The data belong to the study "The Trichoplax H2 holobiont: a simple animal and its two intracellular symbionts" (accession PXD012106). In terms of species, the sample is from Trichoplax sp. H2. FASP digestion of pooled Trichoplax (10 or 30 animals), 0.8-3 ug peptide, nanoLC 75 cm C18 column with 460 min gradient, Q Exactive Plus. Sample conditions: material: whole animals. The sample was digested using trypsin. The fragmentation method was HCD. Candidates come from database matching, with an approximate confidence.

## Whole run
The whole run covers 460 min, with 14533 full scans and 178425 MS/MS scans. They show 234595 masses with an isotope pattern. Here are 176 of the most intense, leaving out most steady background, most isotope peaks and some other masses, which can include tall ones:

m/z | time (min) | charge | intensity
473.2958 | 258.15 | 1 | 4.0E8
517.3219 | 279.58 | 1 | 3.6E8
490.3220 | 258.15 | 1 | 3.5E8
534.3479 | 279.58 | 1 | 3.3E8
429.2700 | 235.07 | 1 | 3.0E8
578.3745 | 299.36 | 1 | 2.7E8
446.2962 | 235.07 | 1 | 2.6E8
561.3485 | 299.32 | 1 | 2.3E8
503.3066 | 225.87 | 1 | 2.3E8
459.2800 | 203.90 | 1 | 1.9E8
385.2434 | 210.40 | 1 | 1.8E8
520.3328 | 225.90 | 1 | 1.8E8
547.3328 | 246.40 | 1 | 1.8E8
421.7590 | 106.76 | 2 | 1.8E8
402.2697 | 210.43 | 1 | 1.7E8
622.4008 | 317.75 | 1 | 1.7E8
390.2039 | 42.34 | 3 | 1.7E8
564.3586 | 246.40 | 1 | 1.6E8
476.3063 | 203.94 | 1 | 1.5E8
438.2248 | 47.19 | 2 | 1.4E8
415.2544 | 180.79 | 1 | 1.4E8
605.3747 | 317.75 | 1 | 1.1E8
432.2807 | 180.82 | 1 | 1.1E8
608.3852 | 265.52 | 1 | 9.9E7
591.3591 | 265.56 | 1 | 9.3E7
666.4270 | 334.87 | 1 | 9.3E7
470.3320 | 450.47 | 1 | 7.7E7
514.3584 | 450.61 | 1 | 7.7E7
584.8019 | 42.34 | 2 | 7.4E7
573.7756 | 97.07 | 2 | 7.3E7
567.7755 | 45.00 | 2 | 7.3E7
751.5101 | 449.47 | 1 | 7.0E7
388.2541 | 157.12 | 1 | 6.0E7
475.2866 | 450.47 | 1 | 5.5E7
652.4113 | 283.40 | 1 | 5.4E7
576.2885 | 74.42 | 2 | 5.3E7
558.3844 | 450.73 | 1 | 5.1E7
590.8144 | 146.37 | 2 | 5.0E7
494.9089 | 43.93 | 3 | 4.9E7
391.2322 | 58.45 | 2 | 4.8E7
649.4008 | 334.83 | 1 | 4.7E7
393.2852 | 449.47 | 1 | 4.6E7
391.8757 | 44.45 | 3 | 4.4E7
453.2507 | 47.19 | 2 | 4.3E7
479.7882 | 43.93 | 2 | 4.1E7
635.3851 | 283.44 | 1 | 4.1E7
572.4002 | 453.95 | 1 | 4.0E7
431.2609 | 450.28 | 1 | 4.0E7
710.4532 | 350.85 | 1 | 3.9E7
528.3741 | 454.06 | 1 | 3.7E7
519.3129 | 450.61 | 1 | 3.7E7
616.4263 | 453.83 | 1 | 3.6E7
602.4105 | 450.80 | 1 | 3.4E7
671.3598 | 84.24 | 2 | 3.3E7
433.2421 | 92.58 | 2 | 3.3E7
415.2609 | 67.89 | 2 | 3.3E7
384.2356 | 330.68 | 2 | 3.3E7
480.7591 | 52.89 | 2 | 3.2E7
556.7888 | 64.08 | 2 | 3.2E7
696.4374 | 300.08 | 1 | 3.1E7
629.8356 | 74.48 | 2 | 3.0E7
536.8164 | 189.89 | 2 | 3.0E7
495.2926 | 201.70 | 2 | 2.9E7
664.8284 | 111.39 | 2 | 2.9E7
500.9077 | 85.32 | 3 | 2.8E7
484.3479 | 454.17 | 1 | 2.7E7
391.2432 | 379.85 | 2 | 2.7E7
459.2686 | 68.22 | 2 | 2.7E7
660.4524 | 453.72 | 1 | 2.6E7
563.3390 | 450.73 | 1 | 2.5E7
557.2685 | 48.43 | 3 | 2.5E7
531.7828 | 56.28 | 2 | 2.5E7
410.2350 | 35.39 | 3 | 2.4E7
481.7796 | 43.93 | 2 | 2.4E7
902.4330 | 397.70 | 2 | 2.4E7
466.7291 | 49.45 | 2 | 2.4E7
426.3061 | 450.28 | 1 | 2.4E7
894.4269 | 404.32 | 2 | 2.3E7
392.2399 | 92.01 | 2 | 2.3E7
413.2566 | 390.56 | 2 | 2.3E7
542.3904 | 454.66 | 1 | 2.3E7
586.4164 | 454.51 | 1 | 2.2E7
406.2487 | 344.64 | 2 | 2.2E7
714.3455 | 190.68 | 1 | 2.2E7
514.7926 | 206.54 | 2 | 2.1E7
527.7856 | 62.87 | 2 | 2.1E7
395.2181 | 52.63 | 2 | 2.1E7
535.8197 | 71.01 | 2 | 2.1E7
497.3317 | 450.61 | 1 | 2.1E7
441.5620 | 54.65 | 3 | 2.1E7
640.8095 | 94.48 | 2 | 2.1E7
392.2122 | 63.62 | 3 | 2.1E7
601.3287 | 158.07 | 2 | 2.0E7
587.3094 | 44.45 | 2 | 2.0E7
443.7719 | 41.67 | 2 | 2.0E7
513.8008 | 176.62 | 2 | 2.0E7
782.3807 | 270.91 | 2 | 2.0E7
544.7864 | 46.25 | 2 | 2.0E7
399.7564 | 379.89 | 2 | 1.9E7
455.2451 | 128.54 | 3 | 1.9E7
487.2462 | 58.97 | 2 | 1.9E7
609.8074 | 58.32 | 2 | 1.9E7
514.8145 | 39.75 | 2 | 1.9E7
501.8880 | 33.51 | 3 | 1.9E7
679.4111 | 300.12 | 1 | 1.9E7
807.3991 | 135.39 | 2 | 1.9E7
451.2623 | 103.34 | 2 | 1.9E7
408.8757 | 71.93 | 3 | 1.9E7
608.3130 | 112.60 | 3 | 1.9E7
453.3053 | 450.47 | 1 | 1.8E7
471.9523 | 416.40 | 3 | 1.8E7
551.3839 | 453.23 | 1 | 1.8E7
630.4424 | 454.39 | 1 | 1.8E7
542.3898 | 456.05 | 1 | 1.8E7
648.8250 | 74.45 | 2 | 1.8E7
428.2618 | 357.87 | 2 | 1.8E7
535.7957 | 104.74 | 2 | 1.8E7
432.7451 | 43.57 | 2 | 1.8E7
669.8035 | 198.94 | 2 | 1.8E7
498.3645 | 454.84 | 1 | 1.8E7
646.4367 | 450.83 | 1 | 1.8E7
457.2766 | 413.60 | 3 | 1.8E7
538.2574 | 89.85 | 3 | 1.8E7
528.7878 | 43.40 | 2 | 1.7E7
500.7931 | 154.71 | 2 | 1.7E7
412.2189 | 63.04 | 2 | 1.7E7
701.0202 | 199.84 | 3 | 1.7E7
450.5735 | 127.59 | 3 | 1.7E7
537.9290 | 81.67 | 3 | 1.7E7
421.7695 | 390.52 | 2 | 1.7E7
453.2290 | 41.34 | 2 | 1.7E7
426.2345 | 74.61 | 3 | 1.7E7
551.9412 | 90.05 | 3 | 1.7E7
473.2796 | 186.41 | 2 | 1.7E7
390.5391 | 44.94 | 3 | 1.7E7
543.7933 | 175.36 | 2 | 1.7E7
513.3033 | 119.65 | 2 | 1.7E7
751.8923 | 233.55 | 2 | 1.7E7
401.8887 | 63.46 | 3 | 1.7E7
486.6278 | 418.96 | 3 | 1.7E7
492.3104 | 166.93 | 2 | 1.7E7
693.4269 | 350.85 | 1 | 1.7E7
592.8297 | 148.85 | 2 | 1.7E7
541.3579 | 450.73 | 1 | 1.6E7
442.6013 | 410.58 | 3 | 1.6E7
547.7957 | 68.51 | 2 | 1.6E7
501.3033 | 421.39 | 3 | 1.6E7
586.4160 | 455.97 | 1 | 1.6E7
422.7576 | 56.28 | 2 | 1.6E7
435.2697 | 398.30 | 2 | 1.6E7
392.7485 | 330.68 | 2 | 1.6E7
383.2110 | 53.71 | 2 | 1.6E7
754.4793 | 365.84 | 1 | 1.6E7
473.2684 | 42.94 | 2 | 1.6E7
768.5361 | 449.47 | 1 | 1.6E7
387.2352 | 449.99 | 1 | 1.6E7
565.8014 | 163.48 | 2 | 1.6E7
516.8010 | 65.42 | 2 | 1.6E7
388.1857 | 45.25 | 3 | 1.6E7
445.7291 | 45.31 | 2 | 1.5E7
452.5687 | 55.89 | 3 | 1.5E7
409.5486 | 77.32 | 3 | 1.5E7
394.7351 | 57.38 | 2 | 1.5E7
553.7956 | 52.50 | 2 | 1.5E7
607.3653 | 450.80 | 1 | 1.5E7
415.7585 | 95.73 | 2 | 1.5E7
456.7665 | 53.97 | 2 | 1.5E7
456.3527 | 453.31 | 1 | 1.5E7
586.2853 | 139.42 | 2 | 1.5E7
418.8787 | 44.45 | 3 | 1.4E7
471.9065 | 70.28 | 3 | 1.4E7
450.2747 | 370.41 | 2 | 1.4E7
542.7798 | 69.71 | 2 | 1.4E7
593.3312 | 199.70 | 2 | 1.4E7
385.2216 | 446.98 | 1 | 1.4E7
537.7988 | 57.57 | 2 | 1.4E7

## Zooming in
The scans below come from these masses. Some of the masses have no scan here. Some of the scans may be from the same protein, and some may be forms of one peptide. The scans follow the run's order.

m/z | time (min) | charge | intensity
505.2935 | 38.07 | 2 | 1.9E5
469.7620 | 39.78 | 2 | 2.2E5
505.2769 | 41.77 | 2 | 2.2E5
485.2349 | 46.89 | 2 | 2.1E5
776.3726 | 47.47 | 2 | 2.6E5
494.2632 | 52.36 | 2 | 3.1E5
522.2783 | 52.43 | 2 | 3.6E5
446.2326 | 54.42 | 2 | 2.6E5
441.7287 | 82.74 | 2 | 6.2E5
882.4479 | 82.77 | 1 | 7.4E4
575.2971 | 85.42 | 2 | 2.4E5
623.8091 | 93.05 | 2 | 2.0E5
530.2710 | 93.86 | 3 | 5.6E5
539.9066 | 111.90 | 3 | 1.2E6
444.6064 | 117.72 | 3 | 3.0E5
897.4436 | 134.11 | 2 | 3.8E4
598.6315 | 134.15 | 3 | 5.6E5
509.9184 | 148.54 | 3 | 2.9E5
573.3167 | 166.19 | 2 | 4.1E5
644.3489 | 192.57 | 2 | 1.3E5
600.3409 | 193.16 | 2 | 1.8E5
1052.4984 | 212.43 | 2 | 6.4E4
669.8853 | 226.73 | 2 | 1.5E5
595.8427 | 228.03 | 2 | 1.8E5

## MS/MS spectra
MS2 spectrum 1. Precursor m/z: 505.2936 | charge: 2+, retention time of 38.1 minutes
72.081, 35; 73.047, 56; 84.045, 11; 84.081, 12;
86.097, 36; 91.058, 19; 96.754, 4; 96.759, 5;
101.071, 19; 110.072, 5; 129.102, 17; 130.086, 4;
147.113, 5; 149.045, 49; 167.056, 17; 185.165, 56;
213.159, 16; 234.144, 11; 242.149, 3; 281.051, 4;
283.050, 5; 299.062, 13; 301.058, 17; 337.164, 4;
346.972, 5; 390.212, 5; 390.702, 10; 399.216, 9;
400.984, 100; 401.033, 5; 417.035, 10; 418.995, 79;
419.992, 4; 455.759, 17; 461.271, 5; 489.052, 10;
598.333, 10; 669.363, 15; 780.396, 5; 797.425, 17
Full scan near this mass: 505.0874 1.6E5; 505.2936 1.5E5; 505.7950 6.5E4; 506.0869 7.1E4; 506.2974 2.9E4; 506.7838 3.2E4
Fragment annotation: y1 at 147.113, y2 at 234.144, y4 at 461.271, y5 at 598.333, y6 at 669.363, y7 at 797.425, y7 2+ at 399.216, y8 2+ at 455.759, b2 at 213.159, y1-H2O at 129.102, y1-NH3 at 130.086, y7-NH3 at 780.396, y7-H2O 2+ at 390.212, y7-NH3 2+ at 390.702, a2 at 185.165, int. QAH at 337.164, immonium V at 72.081, immonium Q-NH3 at 84.045, immonium K-NH3 at 84.081, immonium L/I at 86.097, immonium Q at 101.071, immonium H at 110.072
Potential peptides:
1. VLQAHQVSK (almost certain)

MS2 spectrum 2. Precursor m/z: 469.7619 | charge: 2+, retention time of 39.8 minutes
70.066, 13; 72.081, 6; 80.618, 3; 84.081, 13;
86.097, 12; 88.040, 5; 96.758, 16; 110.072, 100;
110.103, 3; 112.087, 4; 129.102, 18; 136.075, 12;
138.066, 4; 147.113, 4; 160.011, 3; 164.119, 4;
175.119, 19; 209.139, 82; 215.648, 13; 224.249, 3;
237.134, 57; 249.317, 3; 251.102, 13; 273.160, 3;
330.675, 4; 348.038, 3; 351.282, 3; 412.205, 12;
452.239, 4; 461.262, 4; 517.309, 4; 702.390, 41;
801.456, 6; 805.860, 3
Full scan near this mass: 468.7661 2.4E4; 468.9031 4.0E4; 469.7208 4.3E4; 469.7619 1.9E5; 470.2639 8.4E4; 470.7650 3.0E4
Fragment annotation: y1 at 175.119, y5 at 517.309, y7 at 702.390, y8 at 801.456, b2 at 237.134, a2 at 209.139, immonium V at 72.081, immonium L/I at 86.097, immonium H at 110.072, immonium R-NH3 at 112.087
Potential peptides:
1. HVGQSIAAR (almost certain)

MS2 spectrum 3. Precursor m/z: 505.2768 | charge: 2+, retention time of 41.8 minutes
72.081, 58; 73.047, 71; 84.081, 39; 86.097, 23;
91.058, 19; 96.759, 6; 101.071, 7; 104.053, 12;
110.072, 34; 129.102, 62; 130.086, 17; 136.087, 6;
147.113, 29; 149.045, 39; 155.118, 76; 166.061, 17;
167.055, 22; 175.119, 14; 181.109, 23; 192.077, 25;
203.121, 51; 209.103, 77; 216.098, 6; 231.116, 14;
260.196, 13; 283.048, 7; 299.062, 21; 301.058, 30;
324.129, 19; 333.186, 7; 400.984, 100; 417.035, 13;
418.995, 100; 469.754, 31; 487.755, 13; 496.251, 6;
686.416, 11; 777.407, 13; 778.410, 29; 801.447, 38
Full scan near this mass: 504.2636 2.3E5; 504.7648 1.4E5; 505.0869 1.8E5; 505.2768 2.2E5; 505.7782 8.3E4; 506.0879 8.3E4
Fragment annotation: y1 at 147.113, y2 at 260.196, y6 at 686.416, y7 at 801.447, y8 2+ at 469.754, b2 at 209.103, b3 at 324.129, y1-H2O at 129.102, y1-NH3 at 130.086, a2 at 181.109, immonium V at 72.081, immonium K-NH3 at 84.081, immonium L/I at 86.097, immonium Q at 101.071, immonium H at 110.072
Potential peptides:
1. AHDVQAQLK (almost certain)

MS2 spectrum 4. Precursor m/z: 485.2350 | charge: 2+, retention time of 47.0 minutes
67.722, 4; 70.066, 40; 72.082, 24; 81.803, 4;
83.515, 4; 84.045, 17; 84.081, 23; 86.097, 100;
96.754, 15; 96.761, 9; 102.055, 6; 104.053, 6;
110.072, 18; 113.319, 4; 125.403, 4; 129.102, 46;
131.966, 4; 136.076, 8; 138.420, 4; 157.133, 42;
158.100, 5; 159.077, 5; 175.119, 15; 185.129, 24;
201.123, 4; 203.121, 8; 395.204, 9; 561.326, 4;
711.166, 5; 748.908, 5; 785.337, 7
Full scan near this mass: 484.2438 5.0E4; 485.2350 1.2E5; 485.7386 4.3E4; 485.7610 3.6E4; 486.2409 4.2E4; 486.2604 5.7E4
Fragment annotation: y1 at 175.119, y3 at 395.204, y7 at 785.337, b2 at 185.129, a2 at 157.133, int. AS at 159.077, immonium L/I at 86.097, immonium Y at 136.076
Potential peptides:
1. LASSTDYGR (highly likely)

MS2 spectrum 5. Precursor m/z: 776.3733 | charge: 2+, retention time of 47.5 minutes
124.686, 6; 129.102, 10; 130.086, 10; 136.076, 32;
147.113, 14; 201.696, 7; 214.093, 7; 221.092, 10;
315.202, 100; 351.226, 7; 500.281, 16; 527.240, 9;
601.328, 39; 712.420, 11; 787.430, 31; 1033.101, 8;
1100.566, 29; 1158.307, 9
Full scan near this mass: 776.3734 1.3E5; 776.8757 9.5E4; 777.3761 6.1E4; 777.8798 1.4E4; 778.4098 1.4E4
Fragment annotation: y1 at 147.113, y3 at 315.202, y5 at 500.281, y6 at 601.328, y8 at 787.430, y11 at 1100.566, b2 at 221.092, y1-H2O at 129.102, y1-NH3 at 130.086, immonium Y at 136.076
Potential peptides:
1. YGSGSGQQSVTGQPAK (highly likely)

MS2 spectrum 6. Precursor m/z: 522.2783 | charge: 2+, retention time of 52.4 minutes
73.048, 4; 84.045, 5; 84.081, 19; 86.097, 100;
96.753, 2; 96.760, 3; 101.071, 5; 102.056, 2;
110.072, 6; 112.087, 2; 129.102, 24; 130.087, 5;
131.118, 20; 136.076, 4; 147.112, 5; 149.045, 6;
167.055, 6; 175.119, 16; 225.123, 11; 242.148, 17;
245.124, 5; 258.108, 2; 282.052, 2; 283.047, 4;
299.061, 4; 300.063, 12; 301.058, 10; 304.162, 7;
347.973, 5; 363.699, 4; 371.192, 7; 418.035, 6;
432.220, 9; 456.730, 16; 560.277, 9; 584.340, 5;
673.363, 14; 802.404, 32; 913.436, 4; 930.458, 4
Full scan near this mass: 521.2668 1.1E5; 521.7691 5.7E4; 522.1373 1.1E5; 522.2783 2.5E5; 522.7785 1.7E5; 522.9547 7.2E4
Fragment annotation: y1 at 175.119, y2 at 304.162, y3 at 432.220, y4 at 560.277, y5 at 673.363, y6 at 802.404, y7 at 930.458, b2 at 242.148, b3 at 371.192, y7-NH3 at 913.436, y7-H2O 2+ at 456.730, b2-NH3 at 225.123, int. QE at 258.108, immonium E-H2O at 84.045, immonium L/I at 86.097, immonium Q at 101.071, immonium E at 102.056, immonium R-NH3 at 112.087
Potential peptides:
1. IQELQQER (almost certain)

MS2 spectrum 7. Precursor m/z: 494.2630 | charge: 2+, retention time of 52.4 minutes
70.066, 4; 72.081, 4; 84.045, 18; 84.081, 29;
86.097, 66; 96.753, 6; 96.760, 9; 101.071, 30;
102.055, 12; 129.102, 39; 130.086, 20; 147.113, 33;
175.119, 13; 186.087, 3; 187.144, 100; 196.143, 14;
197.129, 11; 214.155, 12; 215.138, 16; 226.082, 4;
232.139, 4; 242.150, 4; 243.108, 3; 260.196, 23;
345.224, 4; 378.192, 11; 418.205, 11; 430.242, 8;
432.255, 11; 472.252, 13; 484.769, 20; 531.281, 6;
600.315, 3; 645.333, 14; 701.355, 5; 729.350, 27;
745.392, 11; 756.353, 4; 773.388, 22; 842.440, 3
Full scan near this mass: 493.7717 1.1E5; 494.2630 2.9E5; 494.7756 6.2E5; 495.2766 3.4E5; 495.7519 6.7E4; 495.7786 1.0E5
Fragment annotation: y1 at 175.119, y3 at 418.205, y4 at 531.281, y5 at 645.333, y6 at 773.388, b2 at 215.138, y6-NH3 at 756.353, y6-H2O 2+ at 378.192, b2-H2O at 197.129, a2 at 187.144, int. LQ-CO at 214.155, int. LQ at 242.150, int. QN at 243.108, immonium E-H2O at 84.045, immonium L/I at 86.097, immonium Q at 101.071, immonium E at 102.055
Potential peptides:
1. TLQNINER (almost certain)

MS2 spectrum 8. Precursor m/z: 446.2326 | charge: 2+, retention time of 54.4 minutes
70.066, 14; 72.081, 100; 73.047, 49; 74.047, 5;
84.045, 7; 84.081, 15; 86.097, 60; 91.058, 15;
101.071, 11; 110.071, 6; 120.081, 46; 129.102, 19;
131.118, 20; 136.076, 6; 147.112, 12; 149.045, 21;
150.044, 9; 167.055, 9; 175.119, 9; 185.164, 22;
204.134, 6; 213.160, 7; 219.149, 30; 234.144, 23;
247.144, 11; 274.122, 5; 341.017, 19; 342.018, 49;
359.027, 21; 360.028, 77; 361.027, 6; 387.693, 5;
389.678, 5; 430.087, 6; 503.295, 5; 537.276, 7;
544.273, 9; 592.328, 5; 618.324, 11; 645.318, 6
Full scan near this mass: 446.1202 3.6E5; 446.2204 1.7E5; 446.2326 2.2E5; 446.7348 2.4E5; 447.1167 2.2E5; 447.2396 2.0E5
Fragment annotation: y1 at 147.112, y2 at 204.134, y5 at 544.273, y6 at 645.318, b2 at 247.144, y1-H2O at 129.102, y7-H2O 2+ at 387.693, a2 at 219.149, immonium P at 70.066, immonium V at 72.081, immonium E-H2O at 84.045, immonium K-NH3 at 84.081, immonium F at 120.081
Potential peptides:
1. VFTPNEGK (almost certain)

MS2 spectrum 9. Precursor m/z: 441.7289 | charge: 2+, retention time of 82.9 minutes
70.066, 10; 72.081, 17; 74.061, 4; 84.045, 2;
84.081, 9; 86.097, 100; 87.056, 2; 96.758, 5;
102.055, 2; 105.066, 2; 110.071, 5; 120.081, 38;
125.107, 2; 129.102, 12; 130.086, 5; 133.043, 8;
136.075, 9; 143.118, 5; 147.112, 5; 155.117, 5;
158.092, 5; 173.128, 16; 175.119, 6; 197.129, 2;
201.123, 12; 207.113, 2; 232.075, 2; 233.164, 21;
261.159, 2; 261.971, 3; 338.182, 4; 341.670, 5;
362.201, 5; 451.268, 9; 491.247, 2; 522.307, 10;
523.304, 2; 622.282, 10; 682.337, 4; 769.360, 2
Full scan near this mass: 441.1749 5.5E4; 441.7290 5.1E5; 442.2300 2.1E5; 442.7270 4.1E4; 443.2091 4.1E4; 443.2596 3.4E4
Fragment annotation: y1 at 175.119, y2 at 338.182, y3 at 451.268, y4 at 522.307, y5 at 682.337, y5 2+ at 341.670, y6 at 769.360, b2 at 201.123, y1-NH3 at 158.092, a2 at 173.128, int. C(+57.02)A at 232.075, immonium L/I at 86.097, immonium C(cam) at 133.043, immonium Y at 136.075
Potential peptides:
1. LSC(+57.02)ALYR (almost certain)

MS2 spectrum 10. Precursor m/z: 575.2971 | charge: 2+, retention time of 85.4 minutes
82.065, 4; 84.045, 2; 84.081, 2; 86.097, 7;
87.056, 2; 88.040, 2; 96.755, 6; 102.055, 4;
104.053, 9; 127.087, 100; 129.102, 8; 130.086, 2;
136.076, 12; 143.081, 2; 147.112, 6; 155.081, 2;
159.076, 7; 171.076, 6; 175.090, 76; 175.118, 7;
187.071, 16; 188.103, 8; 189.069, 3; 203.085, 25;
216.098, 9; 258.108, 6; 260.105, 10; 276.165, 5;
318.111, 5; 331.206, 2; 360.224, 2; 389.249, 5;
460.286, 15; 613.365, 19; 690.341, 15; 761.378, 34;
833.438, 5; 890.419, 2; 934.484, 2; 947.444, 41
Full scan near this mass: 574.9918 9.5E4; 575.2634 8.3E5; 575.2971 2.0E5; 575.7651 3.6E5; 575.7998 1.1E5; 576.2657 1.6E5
Fragment annotation: y1 at 147.112, y3 at 360.224, y6 at 613.365, y8 at 833.438, y9 at 934.484, b2 at 216.098, y1-H2O at 129.102, y1-NH3 at 130.086, a1 at 87.056, a2 at 188.103, immonium K-NH3 at 84.081, immonium Y at 136.076
Potential peptides:
1. NTTGYPGVNVK (more likely than not)

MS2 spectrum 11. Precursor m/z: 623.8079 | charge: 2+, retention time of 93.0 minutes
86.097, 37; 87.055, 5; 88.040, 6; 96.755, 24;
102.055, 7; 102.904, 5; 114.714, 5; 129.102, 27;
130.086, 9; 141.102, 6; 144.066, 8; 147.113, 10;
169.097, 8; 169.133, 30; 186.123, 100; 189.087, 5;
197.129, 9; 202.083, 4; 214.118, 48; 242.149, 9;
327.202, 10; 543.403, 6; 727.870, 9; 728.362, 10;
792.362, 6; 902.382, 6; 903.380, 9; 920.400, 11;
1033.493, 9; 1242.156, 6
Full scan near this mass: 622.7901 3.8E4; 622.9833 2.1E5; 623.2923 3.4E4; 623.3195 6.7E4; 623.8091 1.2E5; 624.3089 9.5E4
Fragment annotation: y1 at 147.113, y6 at 792.362, y7 at 920.400, y8 at 1033.493, b2 at 214.118, b3 at 327.202, y1-H2O at 129.102, y1-NH3 at 130.086, y7-NH3 at 903.380, a1 at 87.055, a2 at 186.123, int. IQ at 242.149, immonium L/I at 86.097, immonium D at 88.040, immonium E at 102.055
Potential peptides:
1. NVIQQC(+57.02)DELK (highly likely)

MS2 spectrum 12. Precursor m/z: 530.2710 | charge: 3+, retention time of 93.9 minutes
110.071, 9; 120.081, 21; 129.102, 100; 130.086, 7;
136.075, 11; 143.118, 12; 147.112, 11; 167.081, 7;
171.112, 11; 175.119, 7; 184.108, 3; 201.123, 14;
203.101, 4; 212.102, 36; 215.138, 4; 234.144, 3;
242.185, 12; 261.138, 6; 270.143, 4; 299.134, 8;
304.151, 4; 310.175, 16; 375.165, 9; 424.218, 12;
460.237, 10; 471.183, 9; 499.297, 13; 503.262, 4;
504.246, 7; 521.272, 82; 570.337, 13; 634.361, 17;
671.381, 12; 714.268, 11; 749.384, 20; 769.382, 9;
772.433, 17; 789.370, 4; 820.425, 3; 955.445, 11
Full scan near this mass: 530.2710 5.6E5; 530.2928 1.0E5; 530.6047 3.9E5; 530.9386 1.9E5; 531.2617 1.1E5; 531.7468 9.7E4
Fragment annotation: y1 at 147.112, y2 at 310.175, y3 at 424.218, y4 at 521.272, y4 2+ at 261.138, y5 at 634.361, y6 at 749.384, y7 at 820.425, b2 at 242.185, b8 at 769.382, b10 at 955.445, y1-H2O at 129.102, y1-NH3 at 130.086, y4-H2O at 503.262, y4-NH3 at 504.246, int. PNS at 299.134, int. PNY at 375.165, int. PNSGN(+0.98) at 471.183, immonium Y at 136.075
Potential peptides:
1. LKPNSGN(+0.98)GADLPNYK (more likely than not)
2. LKPN(+0.98)SGNGADLPNYK (less likely)
The doubt is over which residue is modified.

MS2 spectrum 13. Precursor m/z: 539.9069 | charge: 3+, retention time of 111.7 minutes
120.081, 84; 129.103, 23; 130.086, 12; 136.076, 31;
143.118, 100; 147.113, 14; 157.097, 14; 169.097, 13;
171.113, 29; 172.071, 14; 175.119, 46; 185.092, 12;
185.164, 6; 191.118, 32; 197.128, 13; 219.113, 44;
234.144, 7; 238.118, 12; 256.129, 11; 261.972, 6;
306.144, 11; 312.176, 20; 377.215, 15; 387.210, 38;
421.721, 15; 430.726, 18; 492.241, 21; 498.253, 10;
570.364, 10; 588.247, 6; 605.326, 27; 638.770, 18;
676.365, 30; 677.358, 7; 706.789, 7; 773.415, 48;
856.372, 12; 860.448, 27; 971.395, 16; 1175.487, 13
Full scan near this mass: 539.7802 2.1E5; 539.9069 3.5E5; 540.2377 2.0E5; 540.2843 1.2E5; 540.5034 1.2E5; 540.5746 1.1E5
Fragment annotation: y1 at 175.119, y2 at 312.176, y3 at 498.253, y6 at 856.372, y7 at 971.395, y9 at 1175.487, y9 2+ at 588.247, y10 2+ at 638.770, b2 at 171.113, a2 at 143.118, int. TGF at 306.144, immonium F at 120.081
Potential peptides:
1. AVGNTGFDDNEWHR (almost certain)

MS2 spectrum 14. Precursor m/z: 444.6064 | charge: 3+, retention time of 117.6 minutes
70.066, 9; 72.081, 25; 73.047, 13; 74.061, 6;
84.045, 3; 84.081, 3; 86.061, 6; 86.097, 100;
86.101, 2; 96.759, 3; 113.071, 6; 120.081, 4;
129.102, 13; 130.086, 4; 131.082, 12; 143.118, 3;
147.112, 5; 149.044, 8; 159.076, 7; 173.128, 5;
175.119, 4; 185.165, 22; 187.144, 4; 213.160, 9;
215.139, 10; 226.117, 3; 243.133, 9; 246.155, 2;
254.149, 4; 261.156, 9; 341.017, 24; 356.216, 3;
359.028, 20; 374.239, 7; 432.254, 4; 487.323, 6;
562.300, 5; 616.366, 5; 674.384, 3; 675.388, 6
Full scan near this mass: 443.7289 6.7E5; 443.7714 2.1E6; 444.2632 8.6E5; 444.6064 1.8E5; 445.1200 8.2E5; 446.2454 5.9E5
Fragment annotation: y1 at 147.112, y1 2+ at 74.061, y3 2+ at 187.144, y4 at 487.323, y1-H2O at 129.102, y1-NH3 at 130.086, a2 at 143.118, immonium P at 70.066, immonium V at 72.081, immonium K-NH3 at 84.081, immonium L/I at 86.097
Potential peptides:
1. AVKPGPTPPNLLK (highly likely)

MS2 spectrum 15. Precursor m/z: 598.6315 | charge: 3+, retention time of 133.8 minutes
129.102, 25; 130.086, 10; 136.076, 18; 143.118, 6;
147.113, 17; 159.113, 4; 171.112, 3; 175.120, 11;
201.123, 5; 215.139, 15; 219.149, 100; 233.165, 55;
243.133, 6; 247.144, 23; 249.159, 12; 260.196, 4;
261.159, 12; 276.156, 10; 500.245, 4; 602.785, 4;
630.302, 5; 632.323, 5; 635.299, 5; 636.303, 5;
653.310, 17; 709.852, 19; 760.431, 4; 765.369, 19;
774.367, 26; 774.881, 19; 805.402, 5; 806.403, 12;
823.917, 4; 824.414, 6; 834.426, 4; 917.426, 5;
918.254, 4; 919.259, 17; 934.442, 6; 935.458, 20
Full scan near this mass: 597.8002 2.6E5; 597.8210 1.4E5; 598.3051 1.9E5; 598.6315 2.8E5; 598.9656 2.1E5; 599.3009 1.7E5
Fragment annotation: y1 at 147.113, y2 at 276.156, y5 at 632.323, y10 2+ at 602.785, y11 2+ at 653.310, y12 2+ at 709.852, y13 2+ at 774.367, y14 2+ at 823.917, b2 at 247.144, y1-H2O at 129.102, y1-NH3 at 130.086, y13-H2O 2+ at 765.369, a2 at 219.149, int. LT at 215.139, int. EL at 243.133, y14 2+ isotope at 824.414
Potential peptides:
1. FVELTDEEAKEVQEK (almost certain)

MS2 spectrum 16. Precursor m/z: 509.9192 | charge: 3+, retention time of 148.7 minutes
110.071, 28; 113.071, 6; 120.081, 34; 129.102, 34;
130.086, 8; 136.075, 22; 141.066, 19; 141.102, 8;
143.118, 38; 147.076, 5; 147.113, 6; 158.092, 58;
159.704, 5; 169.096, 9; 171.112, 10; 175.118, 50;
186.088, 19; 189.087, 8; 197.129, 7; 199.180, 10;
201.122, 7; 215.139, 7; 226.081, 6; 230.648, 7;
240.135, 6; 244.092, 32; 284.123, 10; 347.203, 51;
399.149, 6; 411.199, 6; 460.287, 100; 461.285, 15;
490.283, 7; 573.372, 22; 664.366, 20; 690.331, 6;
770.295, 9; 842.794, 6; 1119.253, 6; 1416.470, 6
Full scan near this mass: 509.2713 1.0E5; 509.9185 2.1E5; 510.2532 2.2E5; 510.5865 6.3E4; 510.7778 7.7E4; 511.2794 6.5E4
Fragment annotation: no assignments
Potential peptides: not identified

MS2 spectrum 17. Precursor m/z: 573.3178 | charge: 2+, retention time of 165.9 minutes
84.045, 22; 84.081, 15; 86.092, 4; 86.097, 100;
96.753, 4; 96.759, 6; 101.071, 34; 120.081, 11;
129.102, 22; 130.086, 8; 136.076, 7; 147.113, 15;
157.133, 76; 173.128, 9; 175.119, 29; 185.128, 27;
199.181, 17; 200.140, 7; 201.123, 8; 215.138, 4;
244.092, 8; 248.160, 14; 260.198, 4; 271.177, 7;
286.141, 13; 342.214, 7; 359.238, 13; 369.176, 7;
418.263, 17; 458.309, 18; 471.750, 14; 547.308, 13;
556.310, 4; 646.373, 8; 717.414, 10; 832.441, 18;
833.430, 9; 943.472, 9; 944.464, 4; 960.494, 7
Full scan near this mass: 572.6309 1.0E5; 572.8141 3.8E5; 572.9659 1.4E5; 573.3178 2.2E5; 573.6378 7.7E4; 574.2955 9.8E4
Fragment annotation: y1 at 147.113, y2 at 248.160, y4 at 418.263, y5 at 547.308, y6 at 646.373, y7 at 717.414, y8 at 832.441, y9 at 960.494, b2 at 185.128, y1-H2O at 129.102, y1-NH3 at 130.086, y9-NH3 at 943.472, y9-H2O 2+ at 471.750, a2 at 157.133, int. LT at 215.138, int. QD at 244.092, int. DAV at 286.141, immonium E-H2O at 84.045, immonium K-NH3 at 84.081, immonium L/I at 86.097, immonium Q at 101.071
Potential peptides:
1. ALQDAVEGLTK isolated at M+1 (highly likely)

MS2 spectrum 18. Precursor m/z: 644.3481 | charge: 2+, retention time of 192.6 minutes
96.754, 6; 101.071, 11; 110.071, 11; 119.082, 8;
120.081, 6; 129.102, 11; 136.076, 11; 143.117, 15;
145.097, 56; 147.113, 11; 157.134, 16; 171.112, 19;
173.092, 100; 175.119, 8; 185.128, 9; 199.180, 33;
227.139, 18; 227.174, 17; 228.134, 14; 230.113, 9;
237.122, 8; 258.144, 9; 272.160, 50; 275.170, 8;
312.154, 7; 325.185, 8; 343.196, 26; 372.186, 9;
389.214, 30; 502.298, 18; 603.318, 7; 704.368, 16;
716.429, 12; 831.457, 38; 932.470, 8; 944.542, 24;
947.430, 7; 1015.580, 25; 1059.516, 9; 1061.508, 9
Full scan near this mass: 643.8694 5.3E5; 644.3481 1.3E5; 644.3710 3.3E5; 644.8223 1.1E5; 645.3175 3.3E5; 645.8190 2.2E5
Fragment annotation: y1 at 175.119, y6 at 603.318, y7 at 704.368, y9 at 932.470, y10 at 1061.508, b2 at 227.174, a2 at 199.180
Potential peptides:
1. LLEDITGNSLGR (highly likely)

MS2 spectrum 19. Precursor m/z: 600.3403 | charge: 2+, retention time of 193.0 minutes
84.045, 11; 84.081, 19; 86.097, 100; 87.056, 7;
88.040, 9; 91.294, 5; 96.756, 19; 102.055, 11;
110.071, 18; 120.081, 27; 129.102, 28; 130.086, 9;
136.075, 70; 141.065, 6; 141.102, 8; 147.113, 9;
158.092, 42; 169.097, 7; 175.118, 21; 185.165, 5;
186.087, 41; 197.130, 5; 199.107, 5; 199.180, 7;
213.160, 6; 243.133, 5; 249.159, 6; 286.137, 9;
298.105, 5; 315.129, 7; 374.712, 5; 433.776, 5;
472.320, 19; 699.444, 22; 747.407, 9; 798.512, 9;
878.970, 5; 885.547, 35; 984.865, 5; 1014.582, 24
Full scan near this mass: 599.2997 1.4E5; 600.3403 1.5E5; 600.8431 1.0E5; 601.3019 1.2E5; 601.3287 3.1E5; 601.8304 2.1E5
Fragment annotation: y1 at 175.118, y4 at 472.320, y6 at 699.444, y7 at 798.512, y8 at 885.547, y9 at 1014.582, b2 at 186.087, b3 at 315.129, b3-NH3 at 298.105, a1 at 87.056, a2 at 158.092, immonium E-H2O at 84.045, immonium L/I at 86.097, immonium E at 102.055
Potential peptides:
1. NAESVNLALLR (almost certain)

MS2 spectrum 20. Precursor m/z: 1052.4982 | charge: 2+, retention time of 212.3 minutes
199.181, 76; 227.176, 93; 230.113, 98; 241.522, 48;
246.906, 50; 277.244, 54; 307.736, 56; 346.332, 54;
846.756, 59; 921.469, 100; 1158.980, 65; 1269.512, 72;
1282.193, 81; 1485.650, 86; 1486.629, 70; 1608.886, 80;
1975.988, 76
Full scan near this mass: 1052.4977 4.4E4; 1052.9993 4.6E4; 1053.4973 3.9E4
Fragment annotation: y8 at 921.469, y13 at 1485.650, b2 at 227.176, a2 at 199.181
Potential peptides:
1. LLTQYTDTSC(+57.02)PSNFDTIK (about even)

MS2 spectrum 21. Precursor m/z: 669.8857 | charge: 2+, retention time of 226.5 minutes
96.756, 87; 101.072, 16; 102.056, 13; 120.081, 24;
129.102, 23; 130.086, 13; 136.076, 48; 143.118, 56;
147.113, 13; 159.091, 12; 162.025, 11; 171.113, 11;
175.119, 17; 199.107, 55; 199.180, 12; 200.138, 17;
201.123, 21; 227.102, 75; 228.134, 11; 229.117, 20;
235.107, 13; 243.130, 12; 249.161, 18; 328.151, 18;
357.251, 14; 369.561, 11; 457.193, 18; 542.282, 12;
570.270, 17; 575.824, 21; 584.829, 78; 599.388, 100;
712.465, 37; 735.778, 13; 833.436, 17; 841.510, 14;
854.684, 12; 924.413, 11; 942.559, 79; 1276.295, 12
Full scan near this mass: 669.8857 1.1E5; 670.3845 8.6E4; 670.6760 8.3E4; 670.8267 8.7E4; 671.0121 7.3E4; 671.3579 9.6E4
Fragment annotation: y1 at 175.119, y5 at 599.388, y6 at 712.465, y7 at 841.510, y8 at 942.559, y10 2+ at 584.829, b2 at 171.113, y10-H2O 2+ at 575.824, a2 at 143.118, int. PET at 328.151, int. PETE at 457.193, immonium E at 102.056
Potential peptides:
1. AVPETEIPLTLR (almost certain)

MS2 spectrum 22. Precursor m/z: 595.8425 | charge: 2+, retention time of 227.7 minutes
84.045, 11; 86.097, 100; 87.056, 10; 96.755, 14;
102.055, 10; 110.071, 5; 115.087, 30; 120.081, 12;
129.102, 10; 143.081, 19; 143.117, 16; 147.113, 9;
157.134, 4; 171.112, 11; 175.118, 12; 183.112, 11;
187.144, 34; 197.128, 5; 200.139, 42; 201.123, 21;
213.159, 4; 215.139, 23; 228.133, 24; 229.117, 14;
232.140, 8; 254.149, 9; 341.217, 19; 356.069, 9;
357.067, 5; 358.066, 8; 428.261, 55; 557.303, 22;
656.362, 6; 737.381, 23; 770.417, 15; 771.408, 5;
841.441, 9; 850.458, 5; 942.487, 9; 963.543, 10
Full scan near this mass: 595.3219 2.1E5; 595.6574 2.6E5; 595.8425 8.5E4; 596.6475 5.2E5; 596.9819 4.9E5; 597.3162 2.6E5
Fragment annotation: y1 at 147.113, y7 at 737.381, y8 at 850.458, y9 at 963.543, b2 at 228.133, b3 at 341.217, y1-H2O at 129.102, a1 at 87.056, a2 at 200.139, immonium L/I at 86.097, immonium F at 120.081
Potential peptides:
1. NILIPTFSASK (about even)
2. NILLPTFSASK (about even)
I/L variants: identical fragment masses.

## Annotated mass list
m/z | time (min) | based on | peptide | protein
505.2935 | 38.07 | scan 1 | VLQAHQVSK | Spectrin beta chain (B3SCB9)
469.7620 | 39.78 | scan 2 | HVGQSIAAR | Spectrin beta chain (B3SCB9)
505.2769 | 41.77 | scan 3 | AHDVQAQLK | Spectrin beta chain (B3SCB9)
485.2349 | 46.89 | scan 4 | LASSTDYGR | Spectrin beta chain (B3SCB9)
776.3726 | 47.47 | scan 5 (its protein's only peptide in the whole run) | YGSGSGQQSVTGQPAK | MIR domain-containing protein (B3S9Y2) (rests on one peptide)
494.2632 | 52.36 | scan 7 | TLQNINER | Spectrin beta chain (B3SCB9)
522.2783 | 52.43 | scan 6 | IQELQQER | Spectrin beta chain (B3SCB9)
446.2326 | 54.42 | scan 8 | VFTPNEGK | Spectrin beta chain (B3SCB9)
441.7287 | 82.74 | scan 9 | LSC(+57.02)ALYR | Laminin G domain-containing protein (B3S8J9)
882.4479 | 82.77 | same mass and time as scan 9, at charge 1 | LSC(+57.02)ALYR | Laminin G domain-containing protein (B3S8J9)
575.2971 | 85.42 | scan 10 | NTTGYPGVNVK (uncertain) | Spectrin beta chain (B3SCB9), if the peptide is right
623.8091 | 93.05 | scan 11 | NVIQQC(+57.02)DELK | Spectrin beta chain (B3SCB9)
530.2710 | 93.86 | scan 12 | LKPNSGN(+0.98)GADLPNYK (site uncertain) | Nuclear migration protein nudC (B3RWQ1)
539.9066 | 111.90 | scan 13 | AVGNTGFDDNEWHR | Laminin G domain-containing protein (B3S8J9)
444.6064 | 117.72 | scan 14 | AVKPGPTPPNLLK | Neutral ceramidase (B3S6S5)
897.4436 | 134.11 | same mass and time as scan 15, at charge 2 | FVELTDEEAKEVQEK | Nuclear migration protein nudC (B3RWQ1)
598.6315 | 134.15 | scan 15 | FVELTDEEAKEVQEK | Nuclear migration protein nudC (B3RWQ1)
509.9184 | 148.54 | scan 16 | unknown | -
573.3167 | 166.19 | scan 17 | ALQDAVEGLTK isolated at M+1 | Uncharacterized protein (B3S975)
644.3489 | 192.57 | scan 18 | LLEDITGNSLGR | Spectrin beta chain (B3SCB9)
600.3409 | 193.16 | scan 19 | NAESVNLALLR | Spectrin beta chain (B3SCB9)
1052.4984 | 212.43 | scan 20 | LLTQYTDTSC(+57.02)PSNFDTIK (uncertain) | Spectrin beta chain (B3SCB9), if the peptide is right
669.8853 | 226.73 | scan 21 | AVPETEIPLTLR | Cytochrome P450 (B3RXK2)
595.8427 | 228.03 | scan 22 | NILIPTFSASK (I or L uncertain) | Cytochrome P450 (B3RXK2)

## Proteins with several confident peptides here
- Scans 1, 2, 3, 4, 6, 7, 8, 11, 18 and 19: 10 peptides of Spectrin beta chain (TRIADDRAFT_33212, B3SCB9, Trichoplax adhaerens). These scans cover residues 6-13, 52-63, 339-346, 1060-1069, 1540-1547, 1825-1833, 1990-1998, 2826-2834, 3180-3188 and 3321-3331 of its 3527 residues. Scans 10 and 20 may belong here too.
- Scans 9 and 13: 2 peptides of Laminin G domain-containing protein (TRIADDRAFT_5406, B3S8J9, Trichoplax adhaerens). These scans cover residues 208-221 and 224-230 of its 245 residues.
- Scans 12 and 15: 2 peptides of Nuclear migration protein nudC (TRIADDRAFT_37765, B3RWQ1, Trichoplax adhaerens). These scans cover residues 102-116 and 149-163 of its 321 residues.
- Scans 21 and 22: 2 peptides of Cytochrome P450 (TRIADDRAFT_25805, B3RXK2, Trichoplax adhaerens). These scans cover residues 134-144 and 464-475 of its 494 residues.